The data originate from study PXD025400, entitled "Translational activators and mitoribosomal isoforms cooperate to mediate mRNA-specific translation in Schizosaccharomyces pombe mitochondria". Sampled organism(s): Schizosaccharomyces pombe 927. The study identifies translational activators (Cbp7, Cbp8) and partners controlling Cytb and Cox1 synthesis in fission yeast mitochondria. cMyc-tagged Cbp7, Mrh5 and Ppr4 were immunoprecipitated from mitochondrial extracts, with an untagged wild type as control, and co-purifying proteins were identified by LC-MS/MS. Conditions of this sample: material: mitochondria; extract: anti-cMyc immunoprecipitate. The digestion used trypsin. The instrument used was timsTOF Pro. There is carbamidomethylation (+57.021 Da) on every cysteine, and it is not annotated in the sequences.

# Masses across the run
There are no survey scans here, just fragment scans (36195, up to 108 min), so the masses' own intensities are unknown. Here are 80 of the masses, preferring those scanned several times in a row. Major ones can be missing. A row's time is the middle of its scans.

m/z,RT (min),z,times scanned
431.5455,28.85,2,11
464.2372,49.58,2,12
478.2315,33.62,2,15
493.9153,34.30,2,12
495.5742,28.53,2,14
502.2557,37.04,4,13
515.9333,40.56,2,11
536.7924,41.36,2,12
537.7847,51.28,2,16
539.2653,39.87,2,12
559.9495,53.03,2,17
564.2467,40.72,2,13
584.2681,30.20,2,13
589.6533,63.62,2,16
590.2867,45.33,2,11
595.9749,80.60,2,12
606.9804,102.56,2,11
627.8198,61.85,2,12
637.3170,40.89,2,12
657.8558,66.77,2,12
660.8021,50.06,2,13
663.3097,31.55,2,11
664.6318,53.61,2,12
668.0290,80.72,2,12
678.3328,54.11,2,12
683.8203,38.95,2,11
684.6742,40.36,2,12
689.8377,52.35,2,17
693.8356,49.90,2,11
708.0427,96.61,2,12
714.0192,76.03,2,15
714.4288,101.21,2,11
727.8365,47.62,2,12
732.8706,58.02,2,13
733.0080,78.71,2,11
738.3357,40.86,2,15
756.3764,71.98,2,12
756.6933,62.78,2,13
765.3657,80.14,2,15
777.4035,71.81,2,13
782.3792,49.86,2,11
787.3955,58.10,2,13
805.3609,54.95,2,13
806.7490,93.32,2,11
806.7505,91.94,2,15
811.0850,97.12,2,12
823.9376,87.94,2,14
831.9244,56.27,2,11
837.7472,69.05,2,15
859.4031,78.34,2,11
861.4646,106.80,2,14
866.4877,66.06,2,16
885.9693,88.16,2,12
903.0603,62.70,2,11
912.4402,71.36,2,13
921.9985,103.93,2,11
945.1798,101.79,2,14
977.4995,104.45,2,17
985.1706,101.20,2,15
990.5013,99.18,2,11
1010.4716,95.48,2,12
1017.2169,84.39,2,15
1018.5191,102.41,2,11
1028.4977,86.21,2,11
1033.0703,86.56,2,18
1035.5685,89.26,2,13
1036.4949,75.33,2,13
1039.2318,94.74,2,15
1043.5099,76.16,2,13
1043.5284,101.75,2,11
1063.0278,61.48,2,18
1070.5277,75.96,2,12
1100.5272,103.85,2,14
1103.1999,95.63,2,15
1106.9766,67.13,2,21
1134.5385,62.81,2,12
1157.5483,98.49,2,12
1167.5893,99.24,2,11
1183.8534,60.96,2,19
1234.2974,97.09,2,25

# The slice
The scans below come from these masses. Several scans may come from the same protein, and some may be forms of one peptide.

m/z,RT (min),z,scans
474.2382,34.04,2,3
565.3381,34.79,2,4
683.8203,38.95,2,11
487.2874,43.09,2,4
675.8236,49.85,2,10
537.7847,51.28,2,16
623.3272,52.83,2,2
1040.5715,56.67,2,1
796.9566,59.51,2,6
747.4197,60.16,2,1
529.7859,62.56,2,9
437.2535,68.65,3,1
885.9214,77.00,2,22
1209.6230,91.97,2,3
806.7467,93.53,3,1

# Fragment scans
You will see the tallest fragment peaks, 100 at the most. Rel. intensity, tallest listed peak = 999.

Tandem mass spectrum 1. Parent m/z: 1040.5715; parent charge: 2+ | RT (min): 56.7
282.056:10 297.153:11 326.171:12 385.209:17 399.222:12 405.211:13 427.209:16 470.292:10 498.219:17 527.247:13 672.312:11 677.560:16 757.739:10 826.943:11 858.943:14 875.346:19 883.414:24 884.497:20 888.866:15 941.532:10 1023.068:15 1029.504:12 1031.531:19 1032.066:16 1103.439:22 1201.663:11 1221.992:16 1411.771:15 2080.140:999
Proposed sequence: VVDALGNPIDGKGPIKTTER
Match confidence: 0.60
Also possible: something unlisted [0.40]
Protein: ATP synthase subunit alpha, mitochondrial (atp1, P24487), if the peptide is right
Peak annotations: b4+ = 385.209, y3+ = 405.211, y8-NH3+ = 884.497, prec-NH3++ = 1032.066, y11+ = 1201.663, y13+ = 1411.771, prec+ = 2080.140

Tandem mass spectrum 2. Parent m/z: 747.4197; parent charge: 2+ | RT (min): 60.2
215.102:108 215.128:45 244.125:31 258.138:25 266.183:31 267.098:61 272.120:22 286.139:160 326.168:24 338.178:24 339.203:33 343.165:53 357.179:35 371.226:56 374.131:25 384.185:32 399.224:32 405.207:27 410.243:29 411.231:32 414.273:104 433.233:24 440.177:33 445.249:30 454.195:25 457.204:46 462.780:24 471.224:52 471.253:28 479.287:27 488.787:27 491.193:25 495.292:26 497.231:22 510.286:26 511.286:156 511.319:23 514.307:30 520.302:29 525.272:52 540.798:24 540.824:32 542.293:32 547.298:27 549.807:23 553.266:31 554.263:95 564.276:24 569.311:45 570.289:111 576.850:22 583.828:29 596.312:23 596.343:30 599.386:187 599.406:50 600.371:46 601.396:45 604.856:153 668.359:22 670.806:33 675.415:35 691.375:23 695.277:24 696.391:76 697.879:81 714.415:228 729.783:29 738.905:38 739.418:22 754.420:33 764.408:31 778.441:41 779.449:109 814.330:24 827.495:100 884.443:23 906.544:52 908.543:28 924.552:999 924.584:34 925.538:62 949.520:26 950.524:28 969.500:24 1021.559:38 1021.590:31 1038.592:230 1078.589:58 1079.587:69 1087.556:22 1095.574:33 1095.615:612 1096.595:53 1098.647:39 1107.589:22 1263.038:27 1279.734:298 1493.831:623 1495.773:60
Proposed sequence: VDALGNPIDGKGPIK
Match confidence: 0.99
Also possible: none
Protein: ATP synthase subunit alpha, mitochondrial (atp1, P24487)
Peak annotations: b2+ = 215.102, b3+ = 286.139, int(PID) = 326.168, int(DALG) = 357.179, a4+ = 371.226, b4+ = 399.224, y4+ = 414.273, y9++ = 462.780, y10-NH3++ = 511.286, a6+ = 542.293, b6-NH3+ = 553.266, b6+ = 570.289, y12-NH3++ = 596.343, y6+ = 599.386, y12++ = 604.856, y14++ = 697.879, y7+ = 714.415, prec-NH3++ = 738.905, y8+ = 827.495, y9-H2O+ = 906.544, y9+ = 924.552, y10-NH3+ = 1021.559, y10+ = 1038.592, y11-NH3+ = 1078.589, y11-NH3+ isotope = 1079.587, y11+ = 1095.615, y13+ = 1279.734, prec+ = 1493.831

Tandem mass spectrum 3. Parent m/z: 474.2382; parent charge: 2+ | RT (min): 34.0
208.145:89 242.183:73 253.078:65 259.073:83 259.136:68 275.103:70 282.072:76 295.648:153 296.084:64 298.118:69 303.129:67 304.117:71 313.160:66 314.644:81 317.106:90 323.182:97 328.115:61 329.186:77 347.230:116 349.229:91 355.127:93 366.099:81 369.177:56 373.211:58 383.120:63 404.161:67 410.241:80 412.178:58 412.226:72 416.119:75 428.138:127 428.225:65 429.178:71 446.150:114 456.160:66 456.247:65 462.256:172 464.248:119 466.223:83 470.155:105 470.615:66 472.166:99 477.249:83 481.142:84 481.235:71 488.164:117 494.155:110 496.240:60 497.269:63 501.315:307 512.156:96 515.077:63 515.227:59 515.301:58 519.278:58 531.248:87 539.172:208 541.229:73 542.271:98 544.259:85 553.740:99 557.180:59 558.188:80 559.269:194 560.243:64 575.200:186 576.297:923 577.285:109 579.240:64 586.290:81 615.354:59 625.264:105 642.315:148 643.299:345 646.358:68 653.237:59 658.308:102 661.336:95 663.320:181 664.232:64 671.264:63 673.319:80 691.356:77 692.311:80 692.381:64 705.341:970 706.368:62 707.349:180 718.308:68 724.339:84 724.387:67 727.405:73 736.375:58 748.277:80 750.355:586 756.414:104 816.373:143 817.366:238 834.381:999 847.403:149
Proposed sequence: LEENDSLK
Match confidence: 0.99
Also possible: none
Protein: ATP synthase subunit alpha, mitochondrial (atp1, P24487)
Peak annotations: y3+ = 347.230, int(ENDS) = 446.150, y4+ = 462.256, int(EEND) = 488.164, y5-NH3+ = 559.269, y5+ = 576.297, b6-NH3+ = 671.264, y6+ = 705.341, y7-H2O+ = 816.373, y7-NH3+ = 817.366, y7+ = 834.381

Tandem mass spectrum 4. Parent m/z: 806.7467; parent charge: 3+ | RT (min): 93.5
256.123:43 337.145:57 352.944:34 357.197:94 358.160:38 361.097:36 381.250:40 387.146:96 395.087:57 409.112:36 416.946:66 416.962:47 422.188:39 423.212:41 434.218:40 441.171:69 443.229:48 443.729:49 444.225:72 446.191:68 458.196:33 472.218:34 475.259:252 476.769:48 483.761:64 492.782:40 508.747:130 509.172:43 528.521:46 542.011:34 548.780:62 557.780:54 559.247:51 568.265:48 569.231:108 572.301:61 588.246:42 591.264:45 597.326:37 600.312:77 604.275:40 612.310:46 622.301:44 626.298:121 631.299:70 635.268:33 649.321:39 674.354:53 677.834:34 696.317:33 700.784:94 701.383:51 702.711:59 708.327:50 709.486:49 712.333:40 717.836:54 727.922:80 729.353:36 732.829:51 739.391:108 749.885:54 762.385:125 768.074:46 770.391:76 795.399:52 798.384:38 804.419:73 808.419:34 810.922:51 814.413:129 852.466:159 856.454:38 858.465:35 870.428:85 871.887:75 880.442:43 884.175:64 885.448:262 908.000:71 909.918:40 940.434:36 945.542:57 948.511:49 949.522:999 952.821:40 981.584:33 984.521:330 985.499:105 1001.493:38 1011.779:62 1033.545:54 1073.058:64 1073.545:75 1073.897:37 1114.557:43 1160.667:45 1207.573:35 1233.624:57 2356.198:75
Proposed sequence: QPQYSPLAVEEQVPLIYCGVK
Match confidence: 0.90
Also possible: none
Protein: ATP synthase subunit alpha, mitochondrial (atp1, P24487)
Peak annotations: int(VEE) = 358.160, int(PLAV) = 381.250, y8++ = 475.259, b5+ = 604.275, y5+ = 626.298, y6+ = 739.391, b7+ = 814.413, y7+ = 852.466, b8+ = 885.448, y16++ = 908.000, y8+ = 949.522, b9+ = 984.521

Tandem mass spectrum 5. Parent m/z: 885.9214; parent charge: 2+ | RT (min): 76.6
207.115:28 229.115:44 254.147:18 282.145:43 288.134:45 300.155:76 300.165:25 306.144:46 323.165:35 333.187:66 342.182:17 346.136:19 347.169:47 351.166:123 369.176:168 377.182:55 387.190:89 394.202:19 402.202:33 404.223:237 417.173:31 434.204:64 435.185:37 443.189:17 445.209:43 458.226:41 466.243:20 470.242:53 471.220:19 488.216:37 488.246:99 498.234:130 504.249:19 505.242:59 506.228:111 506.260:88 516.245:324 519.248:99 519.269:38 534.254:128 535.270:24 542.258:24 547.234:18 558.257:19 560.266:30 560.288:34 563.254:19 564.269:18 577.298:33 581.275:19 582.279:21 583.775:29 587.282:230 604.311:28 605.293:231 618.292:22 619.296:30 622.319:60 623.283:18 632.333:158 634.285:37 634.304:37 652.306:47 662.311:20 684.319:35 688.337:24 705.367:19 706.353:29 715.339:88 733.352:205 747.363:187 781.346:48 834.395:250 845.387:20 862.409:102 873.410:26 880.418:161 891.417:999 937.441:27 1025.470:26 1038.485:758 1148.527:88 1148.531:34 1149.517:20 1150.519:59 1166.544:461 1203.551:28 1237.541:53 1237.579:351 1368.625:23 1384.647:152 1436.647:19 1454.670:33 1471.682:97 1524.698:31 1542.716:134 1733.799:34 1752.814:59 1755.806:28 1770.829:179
Proposed sequence: EVASFAQFGSDLDAGTR
Match confidence: 0.99
Also possible: none
Protein: ATP synthase subunit alpha, mitochondrial (atp1, P24487)
Peak annotations: b2+ = 229.115, b3-H2O+ = 282.145, int(ASF-H2O) = 288.134, b3+ = 300.155, int(ASF) = 306.144, y3+ = 333.187, int(FAQ) = 347.169, b4-H2O+ = 369.176, int(ASFA) = 377.182, b4+ = 387.190, y4+ = 404.223, int(SFAQ) = 434.204, a5+ = 506.260, b5-H2O+ = 516.245, y5+ = 519.248, b5+ = 534.254, a6+ = 577.298, y11++ = 583.775, b6-H2O+ = 587.282, b6+ = 605.293, y12++ = 619.296, y6+ = 632.333, y13-NH3++ = 684.319, b7-H2O+ = 715.339, b7+ = 733.352, y7+ = 747.363, y8+ = 834.395, b8-H2O+ = 862.409, y9-H2O+ = 873.410, b8+ = 880.418, y9+ = 891.417, b9+ = 937.441, y10+ = 1038.485, y11-H2O+ = 1148.531, y11-NH3+ = 1149.517, y11+ = 1166.544, y12+ = 1237.579, y13+ = 1384.647, y14+ = 1471.682, y15-H2O+ = 1524.698, y15+ = 1542.716, prec+ = 1770.829

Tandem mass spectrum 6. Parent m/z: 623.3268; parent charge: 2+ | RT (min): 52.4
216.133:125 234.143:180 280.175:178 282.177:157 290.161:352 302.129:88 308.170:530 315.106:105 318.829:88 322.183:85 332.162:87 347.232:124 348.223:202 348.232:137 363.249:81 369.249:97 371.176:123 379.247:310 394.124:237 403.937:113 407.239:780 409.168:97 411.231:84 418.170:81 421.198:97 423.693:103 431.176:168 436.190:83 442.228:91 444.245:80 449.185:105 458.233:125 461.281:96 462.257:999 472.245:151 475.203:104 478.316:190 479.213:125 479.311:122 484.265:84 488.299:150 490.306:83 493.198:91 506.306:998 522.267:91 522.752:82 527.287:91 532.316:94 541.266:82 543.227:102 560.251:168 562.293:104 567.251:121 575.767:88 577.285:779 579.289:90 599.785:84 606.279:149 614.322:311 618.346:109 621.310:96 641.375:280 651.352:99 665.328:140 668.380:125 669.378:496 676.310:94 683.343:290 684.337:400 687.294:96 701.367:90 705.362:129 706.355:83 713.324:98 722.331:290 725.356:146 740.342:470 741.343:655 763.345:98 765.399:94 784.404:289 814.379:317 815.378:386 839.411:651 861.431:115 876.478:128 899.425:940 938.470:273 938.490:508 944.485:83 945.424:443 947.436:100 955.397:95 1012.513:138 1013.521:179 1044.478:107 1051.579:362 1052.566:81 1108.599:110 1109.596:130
Proposed sequence: HGLVVYDDLSK
Match confidence: 0.99
Also possible: none
Protein: ATP synthase subunit alpha, mitochondrial (atp1, P24487)
Peak annotations: y2-H2O+ = 216.133, y2+ = 234.143, a3+ = 280.175, b3-H2O+ = 290.161, b3+ = 308.170, y3+ = 347.232, int(GLVV) = 369.249, a4+ = 379.247, int(YDD) = 394.124, b4+ = 407.239, int(DDLS) = 431.176, y4-H2O+ = 444.245, y4+ = 462.257, a5+ = 478.316, b5-H2O+ = 488.299, int(VYDD) = 493.198, b5+ = 506.306, b10-H2O++ = 541.266, y5-NH3+ = 560.251, y5+ = 577.285, prec-H2O++ = 614.322, a6+ = 641.375, b6-H2O+ = 651.352, b6+ = 669.378, y6-H2O+ = 722.331, y6+ = 740.342, b7+ = 784.404, y7+ = 839.411, b8+ = 899.425, y8+ = 938.490, b9+ = 1012.513, y9+ = 1051.579, y10+ = 1108.599, y10+ isotope = 1109.596

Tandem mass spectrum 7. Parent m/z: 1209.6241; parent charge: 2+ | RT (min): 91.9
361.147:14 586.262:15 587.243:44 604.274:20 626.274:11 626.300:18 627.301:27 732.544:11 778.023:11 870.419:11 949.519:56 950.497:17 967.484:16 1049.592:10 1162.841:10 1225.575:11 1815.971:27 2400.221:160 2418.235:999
Same neutral mass as scan 4, at another charge, but 2 min earlier. Recurring here: that scan's b5+, y5+ and y8+.
Proposed sequence: QPQYSPLAVEEQVPLIYCGVK
Match confidence: 0.60
Also possible: something unlisted [0.40]
Protein: ATP synthase subunit alpha, mitochondrial (atp1, P24487), if the peptide is right
Peak annotations: b5-H2O+ = 586.262, b5-NH3+ = 587.243, b5+ = 604.274, y5+ = 626.300, y8+ = 949.519, b9-NH3+ = 967.484, b11-NH3+ = 1225.575, prec+ = 2418.235

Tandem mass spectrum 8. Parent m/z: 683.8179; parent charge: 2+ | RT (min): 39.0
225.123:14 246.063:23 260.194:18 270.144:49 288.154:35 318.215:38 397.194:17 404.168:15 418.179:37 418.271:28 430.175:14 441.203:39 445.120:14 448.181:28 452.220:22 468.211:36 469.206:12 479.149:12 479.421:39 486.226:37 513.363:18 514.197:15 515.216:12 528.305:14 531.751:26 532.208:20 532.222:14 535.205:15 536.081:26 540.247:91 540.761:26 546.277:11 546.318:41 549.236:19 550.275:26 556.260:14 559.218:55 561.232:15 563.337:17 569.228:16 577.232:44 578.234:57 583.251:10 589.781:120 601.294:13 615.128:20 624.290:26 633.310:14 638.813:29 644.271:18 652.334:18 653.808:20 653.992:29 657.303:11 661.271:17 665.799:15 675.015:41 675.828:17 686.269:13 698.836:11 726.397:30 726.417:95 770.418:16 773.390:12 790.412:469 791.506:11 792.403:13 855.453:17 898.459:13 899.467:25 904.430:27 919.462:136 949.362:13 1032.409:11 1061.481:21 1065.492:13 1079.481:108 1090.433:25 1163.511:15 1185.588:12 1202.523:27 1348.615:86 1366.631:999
Proposed sequence: TSVCEPM(ox)QTGLK
Match confidence: 0.99
Also possible: none
Protein: ATP synthase subunit alpha, mitochondrial (atp1, P24487)
Peak annotations: y2+ = 260.194, b3-H2O+ = 270.144, b3+ = 288.154, y4+ = 418.271, b4-H2O+ = 430.175, b4+ = 448.181, y5-H2O+ = 528.305, y9++ = 540.247, y5+ = 546.318, a5+ = 549.236, b5-H2O+ = 559.218, b5+ = 577.232, y10++ = 589.781, y11-H2O++ = 624.290, y7-CH4SO+ = 726.417, y7-NH3+ = 773.390, y7+ = 790.412, y8-CH4SO+ = 855.453, y8+ = 919.462, b8+ = 949.362, b9-H2O+ = 1032.409, y9-H2O+ = 1061.481, y9+ = 1079.481, b10-NH3+ = 1090.433, b11-H2O+ = 1202.523, prec+ = 1366.631

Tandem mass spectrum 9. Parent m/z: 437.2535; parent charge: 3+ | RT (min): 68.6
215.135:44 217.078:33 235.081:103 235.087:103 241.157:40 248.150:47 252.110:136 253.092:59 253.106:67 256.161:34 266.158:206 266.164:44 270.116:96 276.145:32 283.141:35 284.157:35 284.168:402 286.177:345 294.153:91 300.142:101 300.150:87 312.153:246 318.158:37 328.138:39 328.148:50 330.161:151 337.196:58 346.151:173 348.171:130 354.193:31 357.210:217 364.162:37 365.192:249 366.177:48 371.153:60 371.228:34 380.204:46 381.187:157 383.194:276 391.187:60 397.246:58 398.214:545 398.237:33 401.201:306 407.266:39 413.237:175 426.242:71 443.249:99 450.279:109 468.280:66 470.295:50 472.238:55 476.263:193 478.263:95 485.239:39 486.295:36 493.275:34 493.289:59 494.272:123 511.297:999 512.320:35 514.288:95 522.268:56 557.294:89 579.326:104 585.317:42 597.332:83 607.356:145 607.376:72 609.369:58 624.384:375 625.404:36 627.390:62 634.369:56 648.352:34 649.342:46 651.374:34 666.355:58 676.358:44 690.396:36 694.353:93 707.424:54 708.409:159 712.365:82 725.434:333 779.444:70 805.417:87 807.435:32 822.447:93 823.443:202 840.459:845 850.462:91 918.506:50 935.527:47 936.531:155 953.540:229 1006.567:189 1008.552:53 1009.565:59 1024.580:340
Proposed sequence: TAIALDTILNHK
Match confidence: 0.99
Also possible: none
Protein: ATP synthase subunit alpha, mitochondrial (atp1, P24487)
Peak annotations: int(NH) = 252.110, y2-H2O+ = 266.158, y2+ = 284.168, b3+ = 286.177, b4+ = 357.210, int(LNH) = 365.192, y3-H2O+ = 380.204, y3-NH3+ = 381.187, y3+ = 398.214, int(ALDT) = 401.201, int(IALD) = 413.237, int(LDTI) = 443.249, b5+ = 470.295, y4-H2O+ = 493.289, y4-NH3+ = 494.272, y4+ = 511.297, b6+ = 585.317, y5-NH3+ = 607.356, y5+ = 624.384, y6-H2O+ = 707.424, y6-NH3+ = 708.409, y6+ = 725.434, y7-H2O+ = 822.447, y7-NH3+ = 823.443, y7+ = 840.459, y8-H2O+ = 935.527, y8-NH3+ = 936.531, y8+ = 953.540, y9-H2O+ = 1006.567, b10-NH3+ = 1009.565, y9+ = 1024.580

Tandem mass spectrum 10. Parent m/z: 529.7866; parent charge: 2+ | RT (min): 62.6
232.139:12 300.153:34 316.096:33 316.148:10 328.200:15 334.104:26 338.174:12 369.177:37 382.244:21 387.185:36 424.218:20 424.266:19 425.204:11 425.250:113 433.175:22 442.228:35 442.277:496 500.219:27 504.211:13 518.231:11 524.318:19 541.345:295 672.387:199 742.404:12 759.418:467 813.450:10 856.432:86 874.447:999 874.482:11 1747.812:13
Proposed sequence: AIDSMVPIGR
Match confidence: 0.99
Also possible: none
Protein: ATP synthase subunit alpha, mitochondrial (atp1, P24487)
Peak annotations: y2+ = 232.139, b3+ = 300.153, int(DSM-H2O) = 316.096, int(IDS) = 316.148, y3-NH3+ = 328.200, int(DSM) = 334.104, b4-H2O+ = 369.177, b4+ = 387.185, y4-H2O+ = 424.266, y4-NH3+ = 425.250, int(DSMV) = 433.175, y4+ = 442.277, b5-H2O+ = 500.219, b5+ = 518.231, y5-NH3+ = 524.318, y5+ = 541.345, y6+ = 672.387, y7-NH3+ = 742.404, y7+ = 759.418, y8-H2O+ = 856.432, y8+ = 874.447

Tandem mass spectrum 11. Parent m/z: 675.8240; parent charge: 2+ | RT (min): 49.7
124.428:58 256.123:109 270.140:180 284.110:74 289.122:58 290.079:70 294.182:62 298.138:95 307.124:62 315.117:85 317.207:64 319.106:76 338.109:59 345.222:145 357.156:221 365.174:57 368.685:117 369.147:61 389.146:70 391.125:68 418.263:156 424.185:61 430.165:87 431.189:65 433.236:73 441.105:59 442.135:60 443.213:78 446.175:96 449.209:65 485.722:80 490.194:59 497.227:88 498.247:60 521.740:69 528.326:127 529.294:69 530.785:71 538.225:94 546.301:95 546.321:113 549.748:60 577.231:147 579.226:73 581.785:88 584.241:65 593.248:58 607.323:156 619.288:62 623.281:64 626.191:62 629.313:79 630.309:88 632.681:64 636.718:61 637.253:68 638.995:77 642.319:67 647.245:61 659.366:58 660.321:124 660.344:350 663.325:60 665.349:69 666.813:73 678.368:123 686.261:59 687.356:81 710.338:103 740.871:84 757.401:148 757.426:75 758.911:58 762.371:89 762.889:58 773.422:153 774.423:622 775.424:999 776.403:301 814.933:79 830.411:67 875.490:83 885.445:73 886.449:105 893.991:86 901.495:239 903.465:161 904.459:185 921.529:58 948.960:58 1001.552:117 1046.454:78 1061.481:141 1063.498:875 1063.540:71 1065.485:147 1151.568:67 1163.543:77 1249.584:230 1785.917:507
Against scan 8, this peptide measures about 15.99 Da lighter. Shared peaks include that scan's b5+, y4+ and y5+. Moved by the same mass, divided by the ion's charge: scan 8's y7+ to 774.423, y8+ to 903.465, y9+ to 1063.498, y10++ to 581.785.
Proposed sequence: TSVCEPMQTGLK
Match confidence: 0.99
Also possible: none
Protein: ATP synthase subunit alpha, mitochondrial (atp1, P24487)
Peak annotations: b3-H2O+ = 270.140, y4+ = 418.263, y5-NH3+ = 529.294, y5+ = 546.321, b5+ = 577.231, y10++ = 581.785, y6-H2O+ = 659.366, y6-NH3+ = 660.344, prec-H2O++ = 666.813, y7-NH3+ = 757.401, y7+ = 774.423, y8-H2O+ = 885.445, y8-NH3+ = 886.449, y8+ = 903.465, y9-NH3+ = 1046.454, y9+ = 1063.498, y11+ = 1249.584

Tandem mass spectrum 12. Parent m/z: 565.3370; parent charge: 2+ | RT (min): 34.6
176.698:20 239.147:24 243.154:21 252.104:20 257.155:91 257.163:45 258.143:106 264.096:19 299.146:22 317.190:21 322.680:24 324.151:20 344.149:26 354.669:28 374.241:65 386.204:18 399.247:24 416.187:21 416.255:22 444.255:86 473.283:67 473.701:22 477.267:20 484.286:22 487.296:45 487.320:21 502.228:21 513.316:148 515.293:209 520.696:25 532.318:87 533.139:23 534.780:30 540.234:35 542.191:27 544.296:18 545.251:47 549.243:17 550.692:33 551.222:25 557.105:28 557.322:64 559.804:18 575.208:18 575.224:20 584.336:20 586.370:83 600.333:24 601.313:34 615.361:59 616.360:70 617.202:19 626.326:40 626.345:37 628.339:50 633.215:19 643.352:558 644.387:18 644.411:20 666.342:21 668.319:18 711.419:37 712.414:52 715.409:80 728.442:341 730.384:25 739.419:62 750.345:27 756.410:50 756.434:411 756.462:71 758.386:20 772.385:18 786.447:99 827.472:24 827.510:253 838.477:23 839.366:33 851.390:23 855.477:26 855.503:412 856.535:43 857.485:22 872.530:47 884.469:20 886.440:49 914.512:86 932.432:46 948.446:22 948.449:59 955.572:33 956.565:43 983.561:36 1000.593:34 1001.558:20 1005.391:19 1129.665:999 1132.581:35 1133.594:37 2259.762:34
Proposed sequence: RSTVAQLVQK
Match confidence: 0.99
Also possible: none
Protein: ATP synthase subunit alpha, mitochondrial (atp1, P24487)
Peak annotations: y2-H2O+ = 257.163, y2-NH3+ = 258.143, a3+ = 317.190, y3+ = 374.241, b4+ = 444.255, a5+ = 487.296, y4+ = 487.320, b5+ = 515.293, a6+ = 615.361, b6-NH3+ = 626.326, b6+ = 643.352, a7+ = 728.442, b7+ = 756.434, a8+ = 827.510, b8-NH3+ = 838.477, b8+ = 855.503, a9+ = 955.572, b9+ = 983.561, prec+ = 1129.665

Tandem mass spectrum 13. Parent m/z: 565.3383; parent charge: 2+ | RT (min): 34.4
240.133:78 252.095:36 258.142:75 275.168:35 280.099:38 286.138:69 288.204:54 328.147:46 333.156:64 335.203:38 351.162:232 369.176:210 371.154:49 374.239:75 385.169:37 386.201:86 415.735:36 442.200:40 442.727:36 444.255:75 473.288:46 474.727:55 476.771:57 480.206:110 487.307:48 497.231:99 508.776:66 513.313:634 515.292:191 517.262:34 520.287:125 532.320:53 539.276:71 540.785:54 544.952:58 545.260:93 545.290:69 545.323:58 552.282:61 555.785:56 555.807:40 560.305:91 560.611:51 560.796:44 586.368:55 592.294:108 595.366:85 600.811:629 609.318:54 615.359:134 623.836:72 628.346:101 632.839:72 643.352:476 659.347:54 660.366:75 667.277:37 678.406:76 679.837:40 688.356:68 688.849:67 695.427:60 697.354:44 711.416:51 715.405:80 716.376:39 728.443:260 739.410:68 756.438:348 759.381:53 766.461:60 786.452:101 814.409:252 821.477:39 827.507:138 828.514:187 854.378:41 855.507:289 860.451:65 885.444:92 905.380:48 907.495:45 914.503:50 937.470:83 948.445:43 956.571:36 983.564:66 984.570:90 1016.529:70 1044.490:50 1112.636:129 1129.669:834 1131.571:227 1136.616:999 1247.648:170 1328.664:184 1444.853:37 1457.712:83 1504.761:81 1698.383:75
Same precursor as scan 12 and at about the same time. The peaks in common include scan 12's b4+, b5+, b6+, b7+, b8+, b9+ and y3+.
Proposed sequence: RSTVAQLVQK
Match confidence: 0.99
Also possible: none
Protein: ATP synthase subunit alpha, mitochondrial (atp1, P24487)
Peak annotations: y2-NH3+ = 258.142, y2+ = 275.168, y6-NH3++ = 335.203, y3+ = 374.239, b4+ = 444.255, b5+ = 515.292, a6+ = 615.359, b6+ = 643.352, a7+ = 728.443, b7-NH3+ = 739.410, b7+ = 756.438, a8+ = 827.507, b8+ = 855.507, b9+ = 983.564, prec+ = 1129.669

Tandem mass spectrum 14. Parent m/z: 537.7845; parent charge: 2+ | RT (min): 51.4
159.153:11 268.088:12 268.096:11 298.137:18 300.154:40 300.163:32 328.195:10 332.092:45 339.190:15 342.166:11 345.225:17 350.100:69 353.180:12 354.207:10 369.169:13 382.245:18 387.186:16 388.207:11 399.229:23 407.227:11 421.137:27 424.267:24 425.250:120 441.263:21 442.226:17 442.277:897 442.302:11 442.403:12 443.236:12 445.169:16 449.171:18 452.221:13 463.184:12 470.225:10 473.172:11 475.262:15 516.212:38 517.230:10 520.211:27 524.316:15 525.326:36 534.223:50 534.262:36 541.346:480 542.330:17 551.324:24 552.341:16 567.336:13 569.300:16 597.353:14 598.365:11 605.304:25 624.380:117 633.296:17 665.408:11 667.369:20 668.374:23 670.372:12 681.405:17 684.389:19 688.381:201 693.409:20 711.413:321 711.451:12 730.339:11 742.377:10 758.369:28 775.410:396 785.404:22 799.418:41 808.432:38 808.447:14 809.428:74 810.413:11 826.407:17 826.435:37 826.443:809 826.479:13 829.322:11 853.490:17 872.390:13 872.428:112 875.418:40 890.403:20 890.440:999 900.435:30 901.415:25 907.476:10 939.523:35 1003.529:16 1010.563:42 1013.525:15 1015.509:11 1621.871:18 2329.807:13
Against scan 10, this peptide measures about 16.00 Da heavier. Shared peaks include that scan's b3+, b4+, y4+ and y5+. Shifted by that mass: scan 10's b5+ to 534.223, y6+ to 688.381, y7+ to 775.410, y8+ to 890.440.
Proposed sequence: AIDSM(ox)VPIGR
Match confidence: 0.99
Also possible: none
Protein: ATP synthase subunit alpha, mitochondrial (atp1, P24487)
Peak annotations: b3+ = 300.154, y3-NH3+ = 328.195, int(DSM(ox)-H2O) = 332.092, y3+ = 345.225, int(DSM(ox)) = 350.100, b4+ = 387.186, y7++ = 388.207, y4-H2O+ = 424.267, y4-NH3+ = 425.250, y4+ = 442.277, int(DSM(ox)V) = 449.171, int(IDSM(ox)) = 463.184, b5-CH4SO+ = 470.225, b5-H2O+ = 516.212, y5-NH3+ = 524.316, b5+ = 534.223, y5+ = 541.346, y6-CH4SO+ = 624.380, b6+ = 633.296, y6+ = 688.381, y7-CH4SO+ = 711.413, b7+ = 730.339, y7+ = 775.410, y8-CH4SO+ = 826.443, y8-H2O+ = 872.428, y8+ = 890.440, b9+ = 900.435, y9-CH4SO+ = 939.523, y9+ = 1003.529

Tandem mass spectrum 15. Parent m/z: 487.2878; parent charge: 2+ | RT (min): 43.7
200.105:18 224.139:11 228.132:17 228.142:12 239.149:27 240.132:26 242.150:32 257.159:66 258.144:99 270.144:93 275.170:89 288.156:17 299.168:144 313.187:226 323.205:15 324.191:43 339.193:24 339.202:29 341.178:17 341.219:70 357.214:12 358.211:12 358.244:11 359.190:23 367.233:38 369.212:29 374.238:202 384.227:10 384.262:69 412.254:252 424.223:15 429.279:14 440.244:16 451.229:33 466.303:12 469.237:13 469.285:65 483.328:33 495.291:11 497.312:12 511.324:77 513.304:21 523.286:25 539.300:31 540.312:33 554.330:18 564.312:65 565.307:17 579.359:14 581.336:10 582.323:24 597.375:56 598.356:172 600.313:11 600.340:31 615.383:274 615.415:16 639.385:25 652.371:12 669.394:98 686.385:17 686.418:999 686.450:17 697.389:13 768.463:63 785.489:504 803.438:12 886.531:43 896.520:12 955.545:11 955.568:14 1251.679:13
Relative to scan 12, this peptide measures about 156.10 Da lighter. Recurring here: scan 12's y3+. Moved by the same mass: that scan's b4+ to 288.156 (b3+ here), b5+ to 359.190 (b4+ here), b7+ to 600.340 (b6+ here).
Proposed sequence: STVAQLVQK
Match confidence: 0.99
Also possible: none
Protein: ATP synthase subunit alpha, mitochondrial (atp1, P24487)
Peak annotations: int(AQ) = 200.105, int(VQ) = 228.132, int(QL) = 242.150, y2-H2O+ = 257.159, y2-NH3+ = 258.144, b3-H2O+ = 270.144, y2+ = 275.170, b3+ = 288.156, int(AQL) = 313.187, b4-H2O+ = 341.178, int(QLV) = 341.219, y3-NH3+ = 357.214, b4+ = 359.190, y3+ = 374.238, int(VAQL) = 412.254, b5-H2O+ = 469.237, b6-H2O+ = 582.323, y5-NH3+ = 598.356, b6+ = 600.340, y5+ = 615.383, y6-NH3+ = 669.394, y6+ = 686.418, y7-NH3+ = 768.463, y7+ = 785.489, y8+ = 886.531

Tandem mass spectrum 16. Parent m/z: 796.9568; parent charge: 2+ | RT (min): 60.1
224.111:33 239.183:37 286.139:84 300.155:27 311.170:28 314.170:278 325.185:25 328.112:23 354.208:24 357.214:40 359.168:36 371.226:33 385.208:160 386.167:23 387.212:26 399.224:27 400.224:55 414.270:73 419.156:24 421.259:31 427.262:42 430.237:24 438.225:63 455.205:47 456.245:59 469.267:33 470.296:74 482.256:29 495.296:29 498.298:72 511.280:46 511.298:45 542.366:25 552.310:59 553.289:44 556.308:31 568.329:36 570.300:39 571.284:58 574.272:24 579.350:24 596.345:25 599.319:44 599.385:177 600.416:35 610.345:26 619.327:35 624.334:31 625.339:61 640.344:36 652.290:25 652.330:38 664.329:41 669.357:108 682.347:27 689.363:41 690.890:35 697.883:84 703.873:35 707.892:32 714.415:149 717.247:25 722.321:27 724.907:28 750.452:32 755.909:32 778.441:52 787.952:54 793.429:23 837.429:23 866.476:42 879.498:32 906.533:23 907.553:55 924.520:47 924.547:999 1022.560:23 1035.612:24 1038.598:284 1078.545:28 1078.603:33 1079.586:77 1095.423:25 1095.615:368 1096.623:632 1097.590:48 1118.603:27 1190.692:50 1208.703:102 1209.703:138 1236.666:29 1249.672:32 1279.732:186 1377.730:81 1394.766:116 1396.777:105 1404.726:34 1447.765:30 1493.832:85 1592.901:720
Against scan 2, the neutral mass is about 99.07 Da heavier. The peaks in common include scan 2's y4+, y6+, y7+, y9+, y10+, y11+, y13+ and y14++. Shifted by that mass: scan 2's b2+ to 314.170 (b3+ here), b3+ to 385.208 (b4+ here), b4+ to 498.298 (b5+ here), b6+ to 669.357 (b7+ here).
Proposed sequence: VVDALGNPIDGKGPIK
Match confidence: 0.99
Also possible: none
Protein: ATP synthase subunit alpha, mitochondrial (atp1, P24487)
Peak annotations: int(VDA) = 286.139, int(DAL) = 300.155, b3+ = 314.170, int(NPI) = 325.185, a4+ = 357.214, b4+ = 385.208, int(VDAL) = 399.224, y4+ = 414.270, a5+ = 470.296, b5+ = 498.298, y10-NH3++ = 511.280, y5+ = 542.366, y12-NH3++ = 596.345, y6+ = 599.385, b7-NH3+ = 652.330, b7+ = 669.357, y14-NH3++ = 689.363, y14++ = 697.883, y7+ = 714.415, prec-H2O++ = 787.952, b9+ = 879.498, y9-H2O+ = 906.533, y9+ = 924.547, y10+ = 1038.598, y11-NH3+ = 1078.603, y11+ = 1095.615, y12-H2O+ = 1190.692, y12+ = 1208.703, y12+ isotope = 1209.703, b13+ = 1236.666, y13+ = 1279.732, y14-NH3+ = 1377.730, y14+ = 1394.766, y15+ = 1493.832, prec+ = 1592.901

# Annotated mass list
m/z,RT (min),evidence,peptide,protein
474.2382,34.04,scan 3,LEENDSLK,atp1
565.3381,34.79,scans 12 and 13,RSTVAQLVQK,atp1
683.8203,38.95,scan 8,TSVCEPM(ox)QTGLK,atp1
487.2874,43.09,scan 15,STVAQLVQK,atp1
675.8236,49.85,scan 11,TSVCEPMQTGLK,atp1
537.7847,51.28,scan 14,AIDSM(ox)VPIGR,atp1
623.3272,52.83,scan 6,HGLVVYDDLSK,atp1
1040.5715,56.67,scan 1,VVDALGNPIDGKGPIKTTER (uncertain),"atp1, if the peptide is right"
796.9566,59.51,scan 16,VVDALGNPIDGKGPIK,atp1
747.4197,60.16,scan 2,VDALGNPIDGKGPIK,atp1
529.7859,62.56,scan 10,AIDSMVPIGR,atp1
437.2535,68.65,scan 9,TAIALDTILNHK,atp1
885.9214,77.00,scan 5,EVASFAQFGSDLDAGTR,atp1
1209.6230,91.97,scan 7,QPQYSPLAVEEQVPLIYCGVK (uncertain),"atp1, if the peptide is right"
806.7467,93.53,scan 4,QPQYSPLAVEEQVPLIYCGVK,atp1

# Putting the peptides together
- Scans 2, 3, 4, 5, 6, 8, 9, 10, 11, 12, 13, 14, 15 and 16: 11 peptides of ATP synthase subunit alpha, mitochondrial (atp1, P24487). These scans cover residues 135-150, 168-189, 204-215, 238-255, 291-301, 427-443 and 458-478 of its 536 residues. Scans 1 and 7 may belong here too.